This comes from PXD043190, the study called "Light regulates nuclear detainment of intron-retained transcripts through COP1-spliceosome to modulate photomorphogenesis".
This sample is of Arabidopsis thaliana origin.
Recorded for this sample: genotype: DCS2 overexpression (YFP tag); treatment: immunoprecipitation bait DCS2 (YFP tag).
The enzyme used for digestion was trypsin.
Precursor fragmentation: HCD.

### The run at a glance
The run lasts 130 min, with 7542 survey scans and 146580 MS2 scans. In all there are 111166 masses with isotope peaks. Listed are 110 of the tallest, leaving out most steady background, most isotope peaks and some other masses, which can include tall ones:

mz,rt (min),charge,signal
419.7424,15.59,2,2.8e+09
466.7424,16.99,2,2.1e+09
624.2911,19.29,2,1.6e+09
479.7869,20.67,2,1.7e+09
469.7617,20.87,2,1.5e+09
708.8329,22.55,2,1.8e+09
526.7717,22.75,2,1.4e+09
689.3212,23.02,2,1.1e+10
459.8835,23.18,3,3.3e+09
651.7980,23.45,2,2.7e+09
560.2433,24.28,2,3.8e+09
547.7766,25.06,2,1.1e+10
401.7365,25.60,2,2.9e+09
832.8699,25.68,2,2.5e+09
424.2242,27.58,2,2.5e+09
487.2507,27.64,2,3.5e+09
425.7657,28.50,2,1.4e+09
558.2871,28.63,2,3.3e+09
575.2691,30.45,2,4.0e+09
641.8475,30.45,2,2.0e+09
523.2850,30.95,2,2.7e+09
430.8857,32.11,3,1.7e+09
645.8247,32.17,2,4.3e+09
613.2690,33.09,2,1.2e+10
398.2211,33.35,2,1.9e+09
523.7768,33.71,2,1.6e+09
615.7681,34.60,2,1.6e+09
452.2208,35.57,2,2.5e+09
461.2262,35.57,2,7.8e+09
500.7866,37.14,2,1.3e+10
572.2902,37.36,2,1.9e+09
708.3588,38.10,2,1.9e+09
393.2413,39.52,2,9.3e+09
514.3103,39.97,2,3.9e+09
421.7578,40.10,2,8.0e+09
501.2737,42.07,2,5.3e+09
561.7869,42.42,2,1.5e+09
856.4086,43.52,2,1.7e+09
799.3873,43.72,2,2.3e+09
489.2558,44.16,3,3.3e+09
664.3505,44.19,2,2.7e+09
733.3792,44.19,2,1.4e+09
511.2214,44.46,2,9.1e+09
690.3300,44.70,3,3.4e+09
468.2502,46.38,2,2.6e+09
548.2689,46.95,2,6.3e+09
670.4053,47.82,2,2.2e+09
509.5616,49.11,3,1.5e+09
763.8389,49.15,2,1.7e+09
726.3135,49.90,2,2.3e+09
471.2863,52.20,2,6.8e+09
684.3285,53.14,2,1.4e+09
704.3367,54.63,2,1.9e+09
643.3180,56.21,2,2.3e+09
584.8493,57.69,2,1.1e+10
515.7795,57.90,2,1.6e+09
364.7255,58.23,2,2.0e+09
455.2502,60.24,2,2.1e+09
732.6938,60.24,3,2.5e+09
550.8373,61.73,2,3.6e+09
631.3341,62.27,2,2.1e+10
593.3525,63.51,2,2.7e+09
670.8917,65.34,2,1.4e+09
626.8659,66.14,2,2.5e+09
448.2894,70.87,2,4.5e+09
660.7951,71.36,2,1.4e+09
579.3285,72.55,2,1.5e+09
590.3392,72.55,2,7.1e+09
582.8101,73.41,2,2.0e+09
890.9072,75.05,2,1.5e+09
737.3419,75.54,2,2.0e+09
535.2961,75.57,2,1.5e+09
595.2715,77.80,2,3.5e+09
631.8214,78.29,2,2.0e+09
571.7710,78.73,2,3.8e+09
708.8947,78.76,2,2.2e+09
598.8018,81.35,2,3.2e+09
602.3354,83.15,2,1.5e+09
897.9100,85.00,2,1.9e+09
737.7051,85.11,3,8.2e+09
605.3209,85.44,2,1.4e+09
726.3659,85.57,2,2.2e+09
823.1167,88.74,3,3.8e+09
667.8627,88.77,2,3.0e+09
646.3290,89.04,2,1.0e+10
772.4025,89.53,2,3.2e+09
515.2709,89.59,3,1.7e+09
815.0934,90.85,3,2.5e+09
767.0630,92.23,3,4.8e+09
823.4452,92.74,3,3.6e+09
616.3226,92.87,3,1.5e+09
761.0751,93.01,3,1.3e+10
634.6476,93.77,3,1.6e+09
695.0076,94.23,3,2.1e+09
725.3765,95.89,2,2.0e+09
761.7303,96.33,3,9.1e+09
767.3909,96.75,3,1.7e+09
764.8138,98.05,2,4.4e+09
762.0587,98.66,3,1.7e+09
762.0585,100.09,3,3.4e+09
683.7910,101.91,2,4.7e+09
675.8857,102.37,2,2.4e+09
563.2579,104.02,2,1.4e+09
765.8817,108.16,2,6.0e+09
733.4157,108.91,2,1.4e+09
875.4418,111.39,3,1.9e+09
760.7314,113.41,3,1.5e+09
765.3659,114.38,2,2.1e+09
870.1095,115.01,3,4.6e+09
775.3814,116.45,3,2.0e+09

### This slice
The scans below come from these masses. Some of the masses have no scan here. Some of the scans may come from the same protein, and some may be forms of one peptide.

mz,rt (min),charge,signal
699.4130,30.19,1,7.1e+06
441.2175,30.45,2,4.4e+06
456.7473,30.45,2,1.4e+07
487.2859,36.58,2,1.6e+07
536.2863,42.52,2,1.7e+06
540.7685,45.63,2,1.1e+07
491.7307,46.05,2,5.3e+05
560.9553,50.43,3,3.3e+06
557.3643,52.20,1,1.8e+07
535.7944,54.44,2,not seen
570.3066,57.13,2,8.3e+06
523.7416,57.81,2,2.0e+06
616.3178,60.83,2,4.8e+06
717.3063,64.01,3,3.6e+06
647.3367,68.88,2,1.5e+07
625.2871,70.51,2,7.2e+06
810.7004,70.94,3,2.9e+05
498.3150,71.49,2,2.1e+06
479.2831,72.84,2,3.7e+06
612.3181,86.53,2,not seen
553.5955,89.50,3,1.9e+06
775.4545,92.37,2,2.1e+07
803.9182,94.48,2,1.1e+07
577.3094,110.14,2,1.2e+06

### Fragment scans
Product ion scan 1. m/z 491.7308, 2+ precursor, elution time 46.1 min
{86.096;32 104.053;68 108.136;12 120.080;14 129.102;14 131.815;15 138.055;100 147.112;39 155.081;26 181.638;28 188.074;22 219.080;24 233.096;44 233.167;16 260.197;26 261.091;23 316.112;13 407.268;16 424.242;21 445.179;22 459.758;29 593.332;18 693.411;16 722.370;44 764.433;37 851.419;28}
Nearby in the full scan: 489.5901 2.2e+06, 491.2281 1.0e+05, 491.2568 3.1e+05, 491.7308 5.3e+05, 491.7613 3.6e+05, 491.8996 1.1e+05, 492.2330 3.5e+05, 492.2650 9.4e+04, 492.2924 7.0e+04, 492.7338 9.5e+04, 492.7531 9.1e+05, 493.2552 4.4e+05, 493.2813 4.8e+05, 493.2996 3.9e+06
Peptide candidates:
1. MEEGEFLK, high, 99%
Protein: Protein LOW PHOTOSYNTHETIC EFFICIENCY 1, chloroplastic (LPE1, Q9SNB7)
Marked peaks:
imm(M) 104.053
y6 722.370
a2 233.096
y1 147.112
imm(L/I) 86.096
y7 851.419
y2 260.197
b2 261.091
y5 593.332
y3 407.268
imm(F) 120.080
y1-H2O 129.102
int. EEG 316.112

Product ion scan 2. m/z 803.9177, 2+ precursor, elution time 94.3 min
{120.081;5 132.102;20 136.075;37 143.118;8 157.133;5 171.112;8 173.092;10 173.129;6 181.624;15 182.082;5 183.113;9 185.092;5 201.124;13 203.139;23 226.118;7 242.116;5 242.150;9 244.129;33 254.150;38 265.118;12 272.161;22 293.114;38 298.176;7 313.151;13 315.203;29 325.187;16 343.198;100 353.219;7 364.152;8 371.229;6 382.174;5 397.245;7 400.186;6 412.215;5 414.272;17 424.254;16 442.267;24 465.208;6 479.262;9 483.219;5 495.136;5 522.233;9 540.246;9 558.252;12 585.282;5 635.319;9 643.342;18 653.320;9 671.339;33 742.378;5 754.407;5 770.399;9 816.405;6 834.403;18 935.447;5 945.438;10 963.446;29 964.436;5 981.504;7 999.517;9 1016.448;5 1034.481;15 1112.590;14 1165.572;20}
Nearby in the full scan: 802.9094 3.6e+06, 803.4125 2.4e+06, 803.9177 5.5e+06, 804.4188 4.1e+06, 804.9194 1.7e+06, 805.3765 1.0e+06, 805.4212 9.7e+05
Peptide candidates:
1. VTAAVPSGASTGIYEAL, high, 99%
Protein: Bifunctional enolase 2/transcriptional activator (ENO2, P25696)
Marked peaks:
b4 343.198
int. YE 293.114
b3-H2O 254.150
imm(Y) 136.075
int. TAA 244.129
a4 315.203
b5 442.267
y2 203.139
b3 272.161
y12 1165.572
y1 132.102
a5 414.272
b4-H2O 325.187
b5-H2O 424.254
b13 1112.590
b2 201.124
int. PSGA 313.151
int. YE-CO 265.118
int. TA 173.092
b12 999.517
int. AAV 242.150
b2-H2O 183.113
int. YEA 364.152
int. AV-CO 143.118
int. AV 171.112
int. TAA-H2O 226.118
a2 173.129
int. PS 185.092
b9 754.407
int. PSG 242.116

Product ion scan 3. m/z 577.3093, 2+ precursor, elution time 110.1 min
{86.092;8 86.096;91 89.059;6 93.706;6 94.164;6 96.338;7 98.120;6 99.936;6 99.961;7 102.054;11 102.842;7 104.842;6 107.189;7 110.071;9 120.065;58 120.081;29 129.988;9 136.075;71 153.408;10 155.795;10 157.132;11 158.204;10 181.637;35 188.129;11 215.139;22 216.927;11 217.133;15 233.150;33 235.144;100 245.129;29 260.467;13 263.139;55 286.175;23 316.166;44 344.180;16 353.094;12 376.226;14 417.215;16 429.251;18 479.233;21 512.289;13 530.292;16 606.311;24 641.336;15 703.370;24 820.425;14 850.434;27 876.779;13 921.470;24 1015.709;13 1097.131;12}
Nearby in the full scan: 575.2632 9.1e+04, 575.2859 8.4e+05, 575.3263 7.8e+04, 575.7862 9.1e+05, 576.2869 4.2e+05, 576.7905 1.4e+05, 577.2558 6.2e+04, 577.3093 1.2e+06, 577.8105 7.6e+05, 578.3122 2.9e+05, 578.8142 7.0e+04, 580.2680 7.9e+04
Peptide candidates:
1. YVLETPFALT, high, 99%
Protein: PsbP domain-containing protein 6, chloroplastic (PPD6, Q9LXX5)
Marked peaks:
a2 235.144
imm(L/I) 86.096
imm(Y) 136.075
y1 120.065
b2 263.139
int. PFA 316.166
y2 233.150
b2-H2O 245.129
imm(F) 120.081
b7 850.434
b8 921.470
b6 703.370
b5 606.311
y3-H2O 286.175
y2-H2O 215.139
int. PFAL 429.251
int. TPFA 417.215
y5-H2O 530.292
int. LET 344.180
b3 376.226
y1-H2O 102.054

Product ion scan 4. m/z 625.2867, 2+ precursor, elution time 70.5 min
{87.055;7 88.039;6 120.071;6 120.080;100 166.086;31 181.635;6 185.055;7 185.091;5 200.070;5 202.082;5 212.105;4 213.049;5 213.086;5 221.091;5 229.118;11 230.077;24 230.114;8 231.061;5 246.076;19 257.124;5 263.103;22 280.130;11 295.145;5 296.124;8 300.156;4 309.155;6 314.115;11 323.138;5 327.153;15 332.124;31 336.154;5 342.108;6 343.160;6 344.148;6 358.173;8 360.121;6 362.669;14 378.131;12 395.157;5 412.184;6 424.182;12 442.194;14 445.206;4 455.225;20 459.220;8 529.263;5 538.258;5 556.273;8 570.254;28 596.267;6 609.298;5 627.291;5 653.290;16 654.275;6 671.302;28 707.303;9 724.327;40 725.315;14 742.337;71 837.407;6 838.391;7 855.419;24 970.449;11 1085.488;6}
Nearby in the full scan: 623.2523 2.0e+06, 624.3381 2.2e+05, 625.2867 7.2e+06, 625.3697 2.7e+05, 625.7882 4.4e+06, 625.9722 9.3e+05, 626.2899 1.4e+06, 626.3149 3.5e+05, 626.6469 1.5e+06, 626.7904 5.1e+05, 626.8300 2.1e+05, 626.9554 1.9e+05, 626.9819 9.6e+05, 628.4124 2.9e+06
Peptide candidates:
1. DPTQQTAIDNF, high, 99%
Protein: Bifunctional enolase 2/transcriptional activator (ENO2, P25696)
Marked peaks:
imm(F) 120.080
b7 742.337
b7-H2O 724.327
y1 166.086
b5 570.254
b6 671.302
b8 855.419
int. DN 230.077
y2-NH3 263.103
int. PTQQ 455.225
b6-H2O 653.290
b7-NH3 725.315
b4 442.194
b4-H2O 424.182
y3-NH3 378.131
y2 280.130
int. ID 229.118
b9 970.449
int. PTQQT 556.273
int. TQQ 358.173
int. TQQT 459.220
b3-H2O 296.124
int. TQ 230.114
imm(N) 87.055
b8-NH3 838.391
b6-NH3 654.275
int. IDN 343.160
a1 88.039
b8-H2O 837.407
int. QQ 257.124
a2 185.091
y3 395.157
int. DN-CO 202.082
b2 213.086
int. AID 300.156
int. TQ-H2O 212.105

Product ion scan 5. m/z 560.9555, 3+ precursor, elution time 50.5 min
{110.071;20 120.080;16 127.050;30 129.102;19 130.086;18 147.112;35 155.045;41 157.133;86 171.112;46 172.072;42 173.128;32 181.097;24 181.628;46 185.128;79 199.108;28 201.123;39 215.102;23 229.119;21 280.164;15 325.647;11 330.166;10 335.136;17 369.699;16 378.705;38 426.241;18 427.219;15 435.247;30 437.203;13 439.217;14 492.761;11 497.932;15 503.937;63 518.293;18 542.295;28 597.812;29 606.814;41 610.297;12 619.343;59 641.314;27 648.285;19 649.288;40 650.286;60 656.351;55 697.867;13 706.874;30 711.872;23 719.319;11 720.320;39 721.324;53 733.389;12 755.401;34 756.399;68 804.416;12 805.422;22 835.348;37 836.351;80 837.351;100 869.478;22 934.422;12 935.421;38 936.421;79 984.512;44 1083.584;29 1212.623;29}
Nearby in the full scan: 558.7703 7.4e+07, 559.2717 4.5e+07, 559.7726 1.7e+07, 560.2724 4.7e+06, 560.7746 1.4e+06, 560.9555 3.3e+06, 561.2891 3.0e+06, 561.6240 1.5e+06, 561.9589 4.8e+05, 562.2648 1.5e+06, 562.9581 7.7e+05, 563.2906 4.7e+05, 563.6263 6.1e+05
Peptide candidates:
1. GNPTVEVDIHTSNGIK, high, 99%
Protein: Bifunctional enolase 2/transcriptional activator (ENO2, P25696)
Marked peaks:
y7 756.399
y14+++ 503.937
y6 619.343
y12++ 656.351
y9 984.512
b2 172.072
y11++ 606.814
b2-NH3 155.045
y7++ 378.705
y1 147.112
y14++ 755.401
y13++ 706.874
y8++ 435.247
y10 1083.584
y11-H2O++ 597.812
y11 1212.623
y10++ 542.295
int. PTVEVD 641.314
y8 869.478
imm(H) 110.071
y1-H2O 129.102
y5 518.293
y8-H2O++ 426.241
y1-NH3 130.086
y7-H2O++ 369.699
int. PTVE 427.219
y13-H2O++ 697.867
y9++ 492.761
int. TVE 330.166

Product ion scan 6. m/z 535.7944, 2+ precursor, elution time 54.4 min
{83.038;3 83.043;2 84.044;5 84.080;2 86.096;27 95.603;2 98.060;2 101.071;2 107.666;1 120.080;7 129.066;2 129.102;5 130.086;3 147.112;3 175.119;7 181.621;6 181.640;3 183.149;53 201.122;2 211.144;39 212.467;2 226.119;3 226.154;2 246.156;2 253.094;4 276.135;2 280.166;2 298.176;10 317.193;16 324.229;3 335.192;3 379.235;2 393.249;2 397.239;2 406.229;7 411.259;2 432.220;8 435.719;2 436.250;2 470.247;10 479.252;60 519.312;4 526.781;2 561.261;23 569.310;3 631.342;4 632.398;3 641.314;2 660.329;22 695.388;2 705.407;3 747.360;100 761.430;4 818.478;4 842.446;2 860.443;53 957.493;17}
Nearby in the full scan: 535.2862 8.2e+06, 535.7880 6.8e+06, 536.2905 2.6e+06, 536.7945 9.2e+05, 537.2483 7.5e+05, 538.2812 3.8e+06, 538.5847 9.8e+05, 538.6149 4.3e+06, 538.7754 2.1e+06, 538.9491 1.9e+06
Peptide candidates:
1. LPLSVEDAAR, high, 99%
Protein: Aspartate--tRNA ligase 2, cytoplasmic (IBI1, Q9M084)
Marked peaks:
y7 747.360
y9++ 479.252
a2 183.149
y8 860.443
b2 211.144
imm(L/I) 86.096
y5 561.261
y6 660.329
y9 957.493
y3 317.193
int. PLS 298.176
y9-H2O++ 470.247
y4 432.220
y1 175.119
imm(E-H2O) 84.044
b3 324.229
int. PLS-H2O 280.166
int. LS 201.122
int. PLSVED 641.314
b4 411.259
b4-H2O 393.249
y2 246.156
Likely also present: TNKPQFQEIIASTK, charge 3, m/z 535.63; its peaks: y1 147.112, y3 335.192, y4 406.229, y5 519.312, y6 632.398

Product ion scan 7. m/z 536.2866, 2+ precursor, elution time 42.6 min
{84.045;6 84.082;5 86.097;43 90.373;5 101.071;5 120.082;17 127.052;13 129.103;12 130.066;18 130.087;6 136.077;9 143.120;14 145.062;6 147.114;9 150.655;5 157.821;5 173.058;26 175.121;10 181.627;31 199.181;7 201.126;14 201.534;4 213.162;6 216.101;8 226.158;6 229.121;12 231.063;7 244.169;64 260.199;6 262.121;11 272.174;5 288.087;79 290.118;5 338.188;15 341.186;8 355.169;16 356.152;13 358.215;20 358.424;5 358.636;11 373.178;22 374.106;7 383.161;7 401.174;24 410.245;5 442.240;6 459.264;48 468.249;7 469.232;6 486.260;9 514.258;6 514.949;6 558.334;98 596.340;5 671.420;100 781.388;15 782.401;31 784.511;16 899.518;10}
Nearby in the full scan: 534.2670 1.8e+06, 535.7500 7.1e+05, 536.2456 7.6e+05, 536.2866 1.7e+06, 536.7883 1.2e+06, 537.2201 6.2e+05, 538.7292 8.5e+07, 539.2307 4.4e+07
Peptide candidates:
1. GDDLLVTNPK, high, 99%
Protein: Bifunctional enolase 2/transcriptional activator (ENO2, P25696) (or a close relative)
Marked peaks:
y6 671.420
y5 558.334
b3 288.087
y2 244.169
y4 459.264
imm(L/I) 86.097
b2 173.058
b4 401.174
a4 373.178
y3 358.215
y7 784.511
int. VT 201.126
int. DL 229.121
y1-H2O 129.103
a5 486.260
y1 147.114
int. TN 216.101
y3-NH3 341.186
b4-H2O 383.161
int. DD 231.063
y4-NH3 442.240
y2-H2O 226.158
y1-NH3 130.087
a2 145.062
int. LV 213.162
b5 514.258
imm(K-NH3) 84.082

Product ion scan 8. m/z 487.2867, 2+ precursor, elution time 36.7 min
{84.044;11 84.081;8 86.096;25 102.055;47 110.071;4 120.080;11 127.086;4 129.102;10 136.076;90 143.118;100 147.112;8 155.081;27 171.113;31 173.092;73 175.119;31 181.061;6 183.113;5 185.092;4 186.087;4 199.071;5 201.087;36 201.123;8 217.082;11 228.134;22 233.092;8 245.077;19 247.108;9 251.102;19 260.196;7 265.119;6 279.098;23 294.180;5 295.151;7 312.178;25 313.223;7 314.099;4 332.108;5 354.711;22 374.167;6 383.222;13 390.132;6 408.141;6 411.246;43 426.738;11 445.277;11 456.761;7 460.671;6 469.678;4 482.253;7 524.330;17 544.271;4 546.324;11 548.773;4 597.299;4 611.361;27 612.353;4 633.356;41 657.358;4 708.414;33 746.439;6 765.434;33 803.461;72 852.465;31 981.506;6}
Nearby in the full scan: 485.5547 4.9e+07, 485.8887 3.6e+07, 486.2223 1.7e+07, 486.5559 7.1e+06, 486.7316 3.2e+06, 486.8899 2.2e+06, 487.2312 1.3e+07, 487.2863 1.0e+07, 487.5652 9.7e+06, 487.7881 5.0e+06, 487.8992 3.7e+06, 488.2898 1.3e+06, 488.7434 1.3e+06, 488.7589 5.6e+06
Peptide candidates:
1. AVGLSTGQIK, high, 99%
Protein: Bifunctional enolase 2/transcriptional activator (ENO2, P25696)
Marked peaks:
a2 143.118
y8 803.461
y6 633.356
b2 171.113
imm(L/I) 86.096
b3 228.134
y5 546.324
imm(Q-NH3) 84.044
y4 445.277
y1-H2O 129.102
imm(K-NH3) 84.081
y1 147.112
y2 260.196
int. STGQ 374.167
y7 746.439

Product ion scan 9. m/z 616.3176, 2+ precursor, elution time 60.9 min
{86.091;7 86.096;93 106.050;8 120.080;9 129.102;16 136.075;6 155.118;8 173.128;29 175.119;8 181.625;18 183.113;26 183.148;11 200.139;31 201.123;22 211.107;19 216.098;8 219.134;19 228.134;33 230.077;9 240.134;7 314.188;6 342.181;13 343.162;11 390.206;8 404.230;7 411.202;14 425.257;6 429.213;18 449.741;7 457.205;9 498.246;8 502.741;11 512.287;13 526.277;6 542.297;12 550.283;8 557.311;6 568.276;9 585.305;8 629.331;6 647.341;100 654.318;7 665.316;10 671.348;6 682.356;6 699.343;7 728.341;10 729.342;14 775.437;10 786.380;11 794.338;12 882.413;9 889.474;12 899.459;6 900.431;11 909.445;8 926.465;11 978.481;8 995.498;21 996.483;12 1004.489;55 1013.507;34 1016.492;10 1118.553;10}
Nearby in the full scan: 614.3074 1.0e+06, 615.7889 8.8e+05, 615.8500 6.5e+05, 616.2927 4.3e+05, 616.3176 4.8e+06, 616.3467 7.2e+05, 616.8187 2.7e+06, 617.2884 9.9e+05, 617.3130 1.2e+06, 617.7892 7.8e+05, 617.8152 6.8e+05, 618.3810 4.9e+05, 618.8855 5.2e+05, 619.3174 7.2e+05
Peptide candidates:
1. LNDNKPPFSIS, high, 99%
Protein: Hydroxymethylglutaryl-CoA synthase (HMGS, P54873)
Marked peaks:
y6 647.341
imm(L/I) 86.096
b9 1013.507
b2 228.134
a2 200.139
y2-H2O 201.123
b9-H2O 995.498
b2-NH3 211.107
y2 219.134
a4 429.213
int. PPF 342.181
int. PPFSI 542.297
y8 889.474
b9-NH3 996.483
b8 926.465
b3 343.162
y10 1118.553
y7 775.437
imm(F) 120.080
b5-NH3 568.276
int. ND 230.077
b4 457.205
b9-H2O++ 498.246
b7++ 390.206
y1 106.050
y5 550.283
b5 585.305
b8-NH3 909.445
b6 682.356
y6-H2O 629.331

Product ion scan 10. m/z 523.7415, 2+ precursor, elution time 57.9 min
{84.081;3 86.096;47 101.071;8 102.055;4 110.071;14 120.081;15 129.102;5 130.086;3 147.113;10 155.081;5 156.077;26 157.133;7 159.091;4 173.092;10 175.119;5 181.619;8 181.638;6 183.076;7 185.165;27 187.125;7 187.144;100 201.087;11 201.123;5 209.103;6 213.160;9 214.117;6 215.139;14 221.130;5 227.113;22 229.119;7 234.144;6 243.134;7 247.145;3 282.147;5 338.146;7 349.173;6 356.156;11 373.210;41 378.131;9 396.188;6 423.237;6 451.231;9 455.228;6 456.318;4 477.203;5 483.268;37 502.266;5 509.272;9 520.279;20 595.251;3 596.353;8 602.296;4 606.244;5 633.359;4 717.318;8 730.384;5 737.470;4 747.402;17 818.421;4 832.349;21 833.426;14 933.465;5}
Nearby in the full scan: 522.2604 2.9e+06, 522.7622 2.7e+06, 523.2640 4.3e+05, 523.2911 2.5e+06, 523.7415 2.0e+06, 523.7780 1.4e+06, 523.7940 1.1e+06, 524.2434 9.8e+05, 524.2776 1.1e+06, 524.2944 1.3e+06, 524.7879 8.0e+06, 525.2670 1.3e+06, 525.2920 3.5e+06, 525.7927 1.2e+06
Peptide candidates:
1. TLDDFVEAH, high, 99%
Protein: Cell division cycle 5-like protein (CDC5, P92948)
Marked peaks:
a2 187.144
imm(L/I) 86.096
y1 156.077
y2 227.113
y7 832.349
imm(F) 120.081
b2 215.139
imm(H) 110.071
int. EA 201.087
y3 356.156
int. EA-CO 173.092
int. DDF 378.131
y6 717.318
y3-H2O 338.146
int. LD 229.119
int. EA-H2O 183.076
y4 455.228
y2-H2O 209.103
int. LD-CO 201.123
imm(E) 102.055
y5 602.296
int. FV 247.145

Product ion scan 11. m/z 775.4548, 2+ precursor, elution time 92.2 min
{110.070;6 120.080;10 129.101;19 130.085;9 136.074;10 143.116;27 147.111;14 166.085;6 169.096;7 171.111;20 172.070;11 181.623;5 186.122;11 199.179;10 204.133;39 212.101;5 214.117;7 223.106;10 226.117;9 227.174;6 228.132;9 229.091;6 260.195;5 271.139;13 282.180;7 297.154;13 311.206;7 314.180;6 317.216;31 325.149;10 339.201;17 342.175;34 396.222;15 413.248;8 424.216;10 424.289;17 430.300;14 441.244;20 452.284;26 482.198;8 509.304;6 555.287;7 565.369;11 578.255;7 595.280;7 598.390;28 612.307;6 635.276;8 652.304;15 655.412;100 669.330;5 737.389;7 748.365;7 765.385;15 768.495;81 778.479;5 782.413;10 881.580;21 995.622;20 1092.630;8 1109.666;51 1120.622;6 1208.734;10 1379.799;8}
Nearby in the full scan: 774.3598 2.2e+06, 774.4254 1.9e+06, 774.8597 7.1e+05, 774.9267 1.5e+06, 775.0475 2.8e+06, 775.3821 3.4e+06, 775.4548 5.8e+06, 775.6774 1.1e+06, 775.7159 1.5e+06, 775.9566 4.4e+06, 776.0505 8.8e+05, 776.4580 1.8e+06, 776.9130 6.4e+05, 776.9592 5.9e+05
Peptide candidates:
1. AVGNVNNIIGPALIGK, high, 99%
Protein: Bifunctional enolase 2/transcriptional activator (ENO2, P25696)
Marked peaks:
y7 655.412
y8 768.495
y11 1109.666
y2 204.133
b4 342.175
y3 317.216
y6 598.390
a2 143.116
int. PALIG 452.284
y9 881.580
b2 171.111
b5 441.244
y10 995.622
y1-H2O 129.101
int. IGPA 339.201
b8-NH3 765.385
b7-NH3 652.304
y1 147.111
y4 430.300
int. VGN 271.139
y2-H2O 186.122
int. GN 172.070
y12 1208.734
b8 782.413
b4-NH3 325.149
b5-NH3 424.216
int. II-CO 199.179
y1-NH3 130.085
int. GPA 226.117
b3 228.132
a5 413.248
y14 1379.799
y11-NH3 1092.630
int. PAL 282.180
int. NV 214.117
int. PA 169.096
b6 555.287
int. NN 229.091
int. II 227.174
a4 314.180
b7 669.330

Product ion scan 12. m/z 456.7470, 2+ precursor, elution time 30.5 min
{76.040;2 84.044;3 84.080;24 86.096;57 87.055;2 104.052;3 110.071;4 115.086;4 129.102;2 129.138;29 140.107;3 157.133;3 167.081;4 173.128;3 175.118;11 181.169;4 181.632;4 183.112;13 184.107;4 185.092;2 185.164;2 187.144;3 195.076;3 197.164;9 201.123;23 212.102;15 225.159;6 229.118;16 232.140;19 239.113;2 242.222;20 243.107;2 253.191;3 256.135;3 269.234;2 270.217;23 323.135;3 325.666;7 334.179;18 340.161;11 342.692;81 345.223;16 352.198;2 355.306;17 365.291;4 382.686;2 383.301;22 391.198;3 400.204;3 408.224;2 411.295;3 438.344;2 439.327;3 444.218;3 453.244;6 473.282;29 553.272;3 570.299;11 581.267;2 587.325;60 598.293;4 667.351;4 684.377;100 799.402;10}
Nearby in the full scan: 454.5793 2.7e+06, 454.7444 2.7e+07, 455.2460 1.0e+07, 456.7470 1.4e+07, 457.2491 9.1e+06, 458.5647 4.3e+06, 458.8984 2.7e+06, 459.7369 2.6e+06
Peptide candidates:
1. IDPNQIGR, high, 99%
Protein: Hydroxymethylglutaryl-CoA synthase (HMGS, P54873)
Marked peaks:
y6 684.377
y6++ 342.692
y5 587.325
imm(L/I) 86.096
y4 473.282
a2 201.123
y2 232.140
y6-NH3++ 334.179
b2 229.118
y3 345.223
int. PN 212.102
y5-NH3 570.299
int. PNQ 340.161
y1 175.118
y7 799.402
int. PNQI 453.244
int. PN-CO 184.107
y6-NH3 667.351
imm(Q-NH3) 84.044
y7-H2O++ 391.198
y7++ 400.204
int. NQ 243.107
imm(N) 87.055

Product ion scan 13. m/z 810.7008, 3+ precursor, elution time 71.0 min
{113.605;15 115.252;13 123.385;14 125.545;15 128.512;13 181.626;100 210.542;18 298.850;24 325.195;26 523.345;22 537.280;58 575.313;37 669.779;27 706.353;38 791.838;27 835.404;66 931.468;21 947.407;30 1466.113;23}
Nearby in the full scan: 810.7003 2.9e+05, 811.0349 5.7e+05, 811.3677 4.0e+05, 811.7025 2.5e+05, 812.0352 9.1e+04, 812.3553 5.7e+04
Peptide candidates:
1. PARPDPVDMDEDEKEMLSEAR, fairly high, 90%
Protein: Cell division cycle 5-like protein (CDC5, P92948)
Marked peaks:
y7 835.404
b5 537.280
y6 706.353
y5 575.313
y16++ 947.407
y13++ 791.838
b12++ 669.779
b3 325.195

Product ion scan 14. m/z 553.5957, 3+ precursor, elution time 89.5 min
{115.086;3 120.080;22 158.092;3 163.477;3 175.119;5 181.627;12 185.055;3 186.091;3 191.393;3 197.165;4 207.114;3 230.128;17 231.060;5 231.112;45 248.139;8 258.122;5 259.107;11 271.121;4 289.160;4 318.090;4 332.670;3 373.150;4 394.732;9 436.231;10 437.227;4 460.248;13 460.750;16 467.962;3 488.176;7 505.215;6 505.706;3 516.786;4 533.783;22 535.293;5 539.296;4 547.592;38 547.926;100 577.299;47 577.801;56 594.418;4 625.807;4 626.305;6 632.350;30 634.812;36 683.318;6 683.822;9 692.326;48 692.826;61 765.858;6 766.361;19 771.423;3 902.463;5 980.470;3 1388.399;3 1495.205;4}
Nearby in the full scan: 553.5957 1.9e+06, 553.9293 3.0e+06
Peptide candidates:
1. QFDDSFMRPVFGGR, high, 99%
Protein: Sodium/hydrogen exchanger 1 (NHX1, Q68KI4)
Marked peaks:
y12++ isotope 692.826
y10++ isotope 577.801
y12++ 692.326
y10++ 577.299
prec-H2O+++ 547.592
y11++ 634.812
y6 632.350
y9++ 533.783
imm(F) 120.080
y8++ 460.248
b2-NH3 259.107
y4 436.231
y7++ 394.732
a2 248.139
b4-H2O 488.176
y11-NH3++ 626.305
y13++ 765.858
b8-H2O++ 505.215
y12-H2O++ 683.318
b2-H2O 258.122
y5 535.293
y1 175.119
y8-NH3 902.463
int. DD 231.060
int. DDS 318.090
b3-H2O 373.150
y11-H2O++ 625.807
y3 289.160
y7-NH3 771.423
b8-NH3++ 505.706
y1-NH3 158.092

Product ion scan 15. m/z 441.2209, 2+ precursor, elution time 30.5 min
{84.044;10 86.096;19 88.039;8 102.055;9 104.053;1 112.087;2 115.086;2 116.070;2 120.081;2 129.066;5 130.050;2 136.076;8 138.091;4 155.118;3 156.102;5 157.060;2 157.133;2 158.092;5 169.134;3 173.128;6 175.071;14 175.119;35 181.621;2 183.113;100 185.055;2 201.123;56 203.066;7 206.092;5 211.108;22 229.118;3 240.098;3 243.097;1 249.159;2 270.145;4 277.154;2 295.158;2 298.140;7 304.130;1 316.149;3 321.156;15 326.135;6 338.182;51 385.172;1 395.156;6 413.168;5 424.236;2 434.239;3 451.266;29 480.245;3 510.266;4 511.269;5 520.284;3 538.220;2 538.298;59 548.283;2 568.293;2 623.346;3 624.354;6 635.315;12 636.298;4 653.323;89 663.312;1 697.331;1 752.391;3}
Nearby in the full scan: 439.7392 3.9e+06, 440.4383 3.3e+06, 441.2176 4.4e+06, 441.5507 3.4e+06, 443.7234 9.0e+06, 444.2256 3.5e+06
Peptide candidates:
1. EVDSLYR, high, 99%
Protein: Hydroxymethylglutaryl-CoA synthase (HMGS, P54873)
Marked peaks:
y5 653.323
y4 538.298
a2 201.123
y2 338.182
y1 175.119
y3 451.266
b2-H2O 211.108
imm(L/I) 86.096
y2-NH3 321.156
int. DS-CO 175.071
y5-H2O 635.315
imm(E-H2O) 84.044
a1 102.055
imm(Y) 136.076
imm(D) 88.039
int. DS 203.066
b3-H2O 326.135
b4-H2O 413.168
y1-NH3 158.092
y5-NH3 636.298
y3-NH3 434.239
b2 229.118
y6 752.391
a3 316.149
y4-H2O 520.284
int. DS-H2O 185.055
int. LY-CO 249.159
int. LY 277.154
imm(R-NH3) 112.087

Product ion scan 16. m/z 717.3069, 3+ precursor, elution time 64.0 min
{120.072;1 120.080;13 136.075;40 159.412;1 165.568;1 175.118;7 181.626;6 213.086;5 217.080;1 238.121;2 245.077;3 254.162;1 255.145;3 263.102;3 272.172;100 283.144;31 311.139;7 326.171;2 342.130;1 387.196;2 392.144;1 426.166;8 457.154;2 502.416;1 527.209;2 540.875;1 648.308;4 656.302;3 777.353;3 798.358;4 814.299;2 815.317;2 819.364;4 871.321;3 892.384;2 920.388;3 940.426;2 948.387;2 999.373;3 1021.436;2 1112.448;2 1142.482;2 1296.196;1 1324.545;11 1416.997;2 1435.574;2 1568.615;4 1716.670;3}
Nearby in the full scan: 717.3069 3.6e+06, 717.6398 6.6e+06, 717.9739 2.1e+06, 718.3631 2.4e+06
Peptide candidates:
1. YFDEPDIQGHEYGPDDPR, high, 99%
Protein: Alkaline-phosphatase-like family protein (At4g29690, Q9SU82)
Marked peaks:
y2 272.172
imm(Y) 136.075
a2 283.144
imm(F) 120.080
b3 426.166
y1 175.118
b2 311.139
int. PD 213.086
int. PDIQGH 648.308
y7 819.364
y14++ 798.358
int. FD 263.102
y16++ 920.388
int. DE 245.077
y2-NH3 255.145
y6 656.302
y10 1142.482
int. DEPD 457.154
y3 387.196
int. PDI 326.171
y8 948.387
int. DE-CO 217.080
int. FDE 392.144
int. DEP 342.130
y2-H2O 254.162

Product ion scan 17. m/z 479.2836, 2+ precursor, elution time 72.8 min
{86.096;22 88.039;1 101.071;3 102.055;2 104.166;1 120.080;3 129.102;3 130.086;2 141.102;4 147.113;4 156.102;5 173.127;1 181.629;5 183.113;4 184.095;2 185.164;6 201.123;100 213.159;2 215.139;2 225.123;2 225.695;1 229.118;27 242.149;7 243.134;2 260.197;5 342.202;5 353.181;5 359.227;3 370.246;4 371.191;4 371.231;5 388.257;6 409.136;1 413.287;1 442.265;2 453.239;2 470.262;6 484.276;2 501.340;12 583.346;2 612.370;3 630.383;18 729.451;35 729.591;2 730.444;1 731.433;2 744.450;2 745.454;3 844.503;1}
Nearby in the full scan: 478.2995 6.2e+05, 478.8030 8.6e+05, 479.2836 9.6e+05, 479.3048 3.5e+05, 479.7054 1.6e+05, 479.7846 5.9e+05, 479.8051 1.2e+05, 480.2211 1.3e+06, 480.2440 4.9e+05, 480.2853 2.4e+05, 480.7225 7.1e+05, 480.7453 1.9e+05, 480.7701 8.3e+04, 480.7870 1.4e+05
Peptide candidates:
1. DIVELQLK, fairly high, 95%
Protein: Biotin carboxyl carrier protein of acetyl-CoA carboxylase 1, chloroplastic (BCCP1, Q42533)
Marked peaks:
a2 201.123
y6 729.451
b2 229.118
imm(L/I) 86.096
y5 630.383
y4 501.340
int. LQ 242.149
int. IV-CO 185.164
int. VELQ 470.262
y3 388.257
y2 260.197
int. IVE 342.202
y3-NH3 371.231
int. ELQ-H2O 353.181
y3-H2O 370.246
y1 147.113
int. ELQ 371.191
y5-H2O 612.370
imm(Q) 101.071
y1-H2O 129.102
int. EL 243.134
int. EL-H2O 225.123
int. EL-CO 215.139
y1-NH3 130.086
int. ELQL 484.276
imm(E) 102.055
int. IV 213.159
a1 88.039

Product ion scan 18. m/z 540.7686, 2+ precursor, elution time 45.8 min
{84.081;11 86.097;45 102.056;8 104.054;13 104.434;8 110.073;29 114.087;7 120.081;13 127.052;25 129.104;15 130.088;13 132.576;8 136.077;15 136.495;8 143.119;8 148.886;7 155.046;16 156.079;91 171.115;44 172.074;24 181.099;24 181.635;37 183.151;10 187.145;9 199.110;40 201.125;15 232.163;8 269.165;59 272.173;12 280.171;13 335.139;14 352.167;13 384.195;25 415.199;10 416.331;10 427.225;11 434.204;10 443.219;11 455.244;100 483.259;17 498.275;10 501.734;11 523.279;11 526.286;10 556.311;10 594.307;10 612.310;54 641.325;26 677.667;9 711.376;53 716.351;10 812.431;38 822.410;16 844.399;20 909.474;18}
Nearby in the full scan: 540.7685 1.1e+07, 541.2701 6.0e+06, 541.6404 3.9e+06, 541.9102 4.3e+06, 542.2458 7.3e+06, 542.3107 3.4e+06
Against scan 5, the neutral mass is about 600.32 Da lighter. Recurring here: that scan's b2. Moved by the same mass, divided by the ion's charge: scan 5's y7 to 156.079 (y1 here), y9 to 384.195 (y3 here), y10 to 483.259 (y4 here), y11 to 612.310 (y5 here), y14++ to 455.244 (y8++ here).
Peptide candidates:
1. GNPTVEVDIH, high, 99%
Protein: Bifunctional enolase 2/transcriptional activator (ENO2, P25696)
Marked peaks:
y8++ 455.244
y1 156.079
y2 269.165
y5 612.310
y6 711.376
imm(L/I) 86.097
int. PT-CO 171.115
int. PT 199.110
y7 812.431
imm(H) 110.073
int. PTVEVD 641.325
y3 384.195
int. PT-H2O 181.099
b2 172.074
y8 909.474
y4 483.259
b2-NH3 155.046
int. TV 201.125
b4-H2O 352.167
int. VEVD 443.219
int. PTVE 427.225
y5-H2O 594.307
imm(E) 102.056

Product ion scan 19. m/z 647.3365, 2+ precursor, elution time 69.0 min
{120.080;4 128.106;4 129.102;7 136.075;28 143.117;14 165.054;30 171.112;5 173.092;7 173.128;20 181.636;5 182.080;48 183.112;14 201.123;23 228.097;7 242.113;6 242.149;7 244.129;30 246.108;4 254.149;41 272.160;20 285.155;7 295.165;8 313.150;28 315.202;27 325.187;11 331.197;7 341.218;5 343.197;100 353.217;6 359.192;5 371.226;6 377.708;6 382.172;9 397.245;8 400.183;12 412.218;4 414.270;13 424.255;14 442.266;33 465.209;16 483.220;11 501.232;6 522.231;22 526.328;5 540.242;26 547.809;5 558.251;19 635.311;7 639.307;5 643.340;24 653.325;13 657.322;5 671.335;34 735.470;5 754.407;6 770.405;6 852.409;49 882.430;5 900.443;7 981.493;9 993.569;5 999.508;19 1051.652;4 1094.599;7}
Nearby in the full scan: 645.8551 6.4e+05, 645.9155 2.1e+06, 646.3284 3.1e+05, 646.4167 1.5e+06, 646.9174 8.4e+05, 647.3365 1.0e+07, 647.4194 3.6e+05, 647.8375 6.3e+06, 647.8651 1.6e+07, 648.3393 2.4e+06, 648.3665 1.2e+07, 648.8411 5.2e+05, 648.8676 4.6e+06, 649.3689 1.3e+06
Against scan 2, this peptide measures about 313.16 Da lighter. The peaks in common include scan 2's b2, b3, b4, b5, b9 and b12. Shifted by that mass: that scan's y12 to 852.409 (y9 here).
Peptide candidates:
1. VTAAVPSGASTGIY, high, 99%
Protein: Bifunctional enolase 2/transcriptional activator (ENO2, P25696)
Marked peaks:
b4 343.197
y9 852.409
y1 182.080
b3-H2O 254.149
b5 442.266
int. TAA 244.129
imm(Y) 136.075
int. PSGA 313.150
a4 315.202
b2 201.123
a2 173.128
b3 272.160
b12 999.508
int. AV-CO 143.117
b5-H2O 424.255
b2-H2O 183.112
a5 414.270
int. PSGAS 400.183
b4-H2O 325.187
b12-H2O 981.493
y2 295.165
int. TA 173.092
int. AAV 242.149
int. STG-H2O 228.097
int. PSGAST 501.232
b9 754.407
int. PSG 242.113
int. AV 171.112
int. STGI 359.192
int. STG 246.108

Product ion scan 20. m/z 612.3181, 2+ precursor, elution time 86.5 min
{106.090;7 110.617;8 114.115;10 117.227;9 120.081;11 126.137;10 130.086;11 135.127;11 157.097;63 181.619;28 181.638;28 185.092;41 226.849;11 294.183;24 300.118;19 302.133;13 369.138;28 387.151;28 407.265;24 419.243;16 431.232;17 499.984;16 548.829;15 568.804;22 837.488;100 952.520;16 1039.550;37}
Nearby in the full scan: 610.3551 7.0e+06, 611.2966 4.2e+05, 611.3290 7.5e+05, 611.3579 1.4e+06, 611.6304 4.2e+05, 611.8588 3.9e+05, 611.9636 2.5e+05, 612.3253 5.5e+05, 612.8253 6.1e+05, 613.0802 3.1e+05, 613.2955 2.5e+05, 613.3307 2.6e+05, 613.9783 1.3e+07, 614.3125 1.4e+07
Peptide candidates:
1. SPSDPSFVLFK, high, 99%
Protein: PsbP domain-containing protein 6, chloroplastic (PPD6, Q9LXX5)
Marked peaks:
y7 837.488
a2 157.097
b2 185.092
y9 1039.550
b4 387.151
b4-H2O 369.138
y2 294.183
y3 407.265
y10++ 568.804
int. PSD 300.118
int. PSFV 431.232
y8 952.520
y7++ 419.243
imm(F) 120.081
y1-NH3 130.086

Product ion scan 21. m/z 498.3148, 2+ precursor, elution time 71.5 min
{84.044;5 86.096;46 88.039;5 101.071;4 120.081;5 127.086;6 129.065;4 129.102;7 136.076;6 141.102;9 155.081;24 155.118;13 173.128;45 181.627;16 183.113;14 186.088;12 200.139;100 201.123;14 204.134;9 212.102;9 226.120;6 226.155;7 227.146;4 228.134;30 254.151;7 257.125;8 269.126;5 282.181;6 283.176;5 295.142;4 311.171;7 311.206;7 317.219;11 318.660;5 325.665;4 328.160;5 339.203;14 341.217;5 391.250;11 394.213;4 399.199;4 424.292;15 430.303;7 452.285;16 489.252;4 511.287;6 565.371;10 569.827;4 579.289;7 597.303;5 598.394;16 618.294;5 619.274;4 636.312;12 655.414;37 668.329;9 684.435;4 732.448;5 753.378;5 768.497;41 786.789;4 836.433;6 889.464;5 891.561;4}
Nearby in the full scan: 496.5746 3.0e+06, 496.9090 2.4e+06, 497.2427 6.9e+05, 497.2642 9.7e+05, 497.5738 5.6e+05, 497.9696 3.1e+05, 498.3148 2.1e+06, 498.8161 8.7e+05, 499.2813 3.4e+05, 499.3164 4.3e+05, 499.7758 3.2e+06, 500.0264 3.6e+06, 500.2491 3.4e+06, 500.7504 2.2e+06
Relative to scan 11, this peptide measures about 554.28 Da lighter. Shared peaks include that scan's y2, y3, y4, y6, y7 and y8. Shifted by that mass: scan 11's b8 to 228.134 (b2 here).
Peptide candidates:
1. NIIGPALIGK, high, 99%
Protein: Bifunctional enolase 2/transcriptional activator (ENO2, P25696)
Marked peaks:
a2 200.139
imm(L/I) 86.096
y8 768.497
y7 655.414
b2 228.134
int. GP 155.081
int. PALIG 452.285
y6 598.394
int. IGPA 339.203
y3 317.219
y2 204.134
y1-H2O 129.102
y4 430.303
int. GPA 226.120
int. PAL 282.181
int. GP-CO 127.086
b3 341.217

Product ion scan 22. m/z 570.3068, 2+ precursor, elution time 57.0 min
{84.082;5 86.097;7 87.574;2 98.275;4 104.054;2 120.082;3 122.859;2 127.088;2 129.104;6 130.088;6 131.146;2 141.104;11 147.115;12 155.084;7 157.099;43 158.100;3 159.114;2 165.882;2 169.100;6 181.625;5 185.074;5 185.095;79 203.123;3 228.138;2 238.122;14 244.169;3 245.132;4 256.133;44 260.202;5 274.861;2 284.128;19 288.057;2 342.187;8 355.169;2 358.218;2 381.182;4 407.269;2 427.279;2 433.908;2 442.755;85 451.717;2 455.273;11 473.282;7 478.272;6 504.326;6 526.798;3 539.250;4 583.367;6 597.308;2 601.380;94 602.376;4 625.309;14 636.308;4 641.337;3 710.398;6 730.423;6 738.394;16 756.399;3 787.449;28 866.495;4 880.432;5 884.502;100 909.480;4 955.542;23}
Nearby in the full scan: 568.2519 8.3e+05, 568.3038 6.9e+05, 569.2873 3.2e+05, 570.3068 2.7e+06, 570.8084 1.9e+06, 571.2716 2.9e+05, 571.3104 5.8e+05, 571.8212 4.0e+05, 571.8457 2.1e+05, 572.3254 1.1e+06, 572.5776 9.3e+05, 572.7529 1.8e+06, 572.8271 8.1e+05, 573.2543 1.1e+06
Peptide candidates:
1. SPAPGEPPFIK, high, 99%
Protein: Biotin carboxyl carrier protein of acetyl-CoA carboxylase 1, chloroplastic (BCCP1, Q42533)
Marked peaks:
y8 884.502
y5 601.380
y8++ 442.755
b2 185.095
b3 256.133
a2 157.099
y7 787.449
y9 955.542
int. PGE 284.128
int. PGEPPF 625.309
b3-H2O 238.122
y1 147.115
int. PPFI 455.273
int. PA-CO 141.104
int. PPF 342.187
imm(L/I) 86.097
int. PG 155.084
y4 504.326
int. PA 169.100
y1-H2O 129.104
y6 730.423
y1-NH3 130.088
y9++ 478.272
y2 260.202
imm(K-NH3) 84.082
b9 880.432
int. PGEP 381.182
b6 539.250
int. PF 245.132
b7 636.308
y8-H2O 866.495
imm(F) 120.082
y10++ 526.798
int. APGE 355.169
y3 407.269
int. PFI 358.218
a3 228.138
int. PG-CO 127.088

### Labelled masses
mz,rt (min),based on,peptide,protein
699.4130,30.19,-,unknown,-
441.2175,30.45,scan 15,EVDSLYR,HMGS
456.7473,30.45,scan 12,IDPNQIGR,HMGS
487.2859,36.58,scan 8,AVGLSTGQIK,ENO2
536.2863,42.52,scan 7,GDDLLVTNPK,ENO2 (or a close relative)
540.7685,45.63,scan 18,GNPTVEVDIH,ENO2
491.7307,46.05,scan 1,MEEGEFLK,LPE1
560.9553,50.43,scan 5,GNPTVEVDIHTSNGIK,ENO2
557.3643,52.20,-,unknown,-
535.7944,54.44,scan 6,LPLSVEDAAR,IBI1
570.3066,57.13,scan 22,SPAPGEPPFIK,BCCP1
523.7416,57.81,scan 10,TLDDFVEAH,CDC5
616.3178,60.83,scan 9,LNDNKPPFSIS,HMGS
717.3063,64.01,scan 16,YFDEPDIQGHEYGPDDPR,Alkaline-phosphatase-like family protein (Q9SU82)
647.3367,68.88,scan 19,VTAAVPSGASTGIY,ENO2
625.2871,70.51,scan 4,DPTQQTAIDNF,ENO2
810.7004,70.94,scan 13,PARPDPVDMDEDEKEMLSEAR,CDC5
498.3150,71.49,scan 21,NIIGPALIGK,ENO2
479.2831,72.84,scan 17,DIVELQLK,BCCP1
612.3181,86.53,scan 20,SPSDPSFVLFK,PPD6
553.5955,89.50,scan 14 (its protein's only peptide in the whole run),QFDDSFMRPVFGGR,NHX1 (rests on one peptide)
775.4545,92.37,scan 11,AVGNVNNIIGPALIGK,ENO2
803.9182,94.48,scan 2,VTAAVPSGASTGIYEAL,ENO2
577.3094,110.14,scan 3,YVLETPFALT,PPD6

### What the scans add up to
- Scans 2, 4, 5, 7, 8, 11, 18, 19 and 21: 9 peptides of Bifunctional enolase 2/transcriptional activator (ENO2, P25696). These scans cover residues 17-49, 66-92, 326-335 and 394-403 of its 444 residues. 1 of the peptides could also come from a close relative.
- Scans 3 and 20: 2 peptides of PsbP domain-containing protein 6, chloroplastic (PPD6, Q9LXX5). These scans cover residues 79-89 and 210-219 of its 262 residues.
- Scans 9, 12 and 15: 3 peptides of Hydroxymethylglutaryl-CoA synthase (HMGS, P54873). These scans cover residues 70-77, 370-380 and 439-445 of its 461 residues.
- Scans 10 and 13: 2 peptides of Cell division cycle 5-like protein (CDC5, P92948). These scans cover residues 135-155 and 654-662 of its 844 residues.
- Scans 17 and 22: 2 peptides of Biotin carboxyl carrier protein of acetyl-CoA carboxylase 1, chloroplastic (BCCP1, Q42533). These scans cover residues 126-133 and 217-227 of its 280 residues.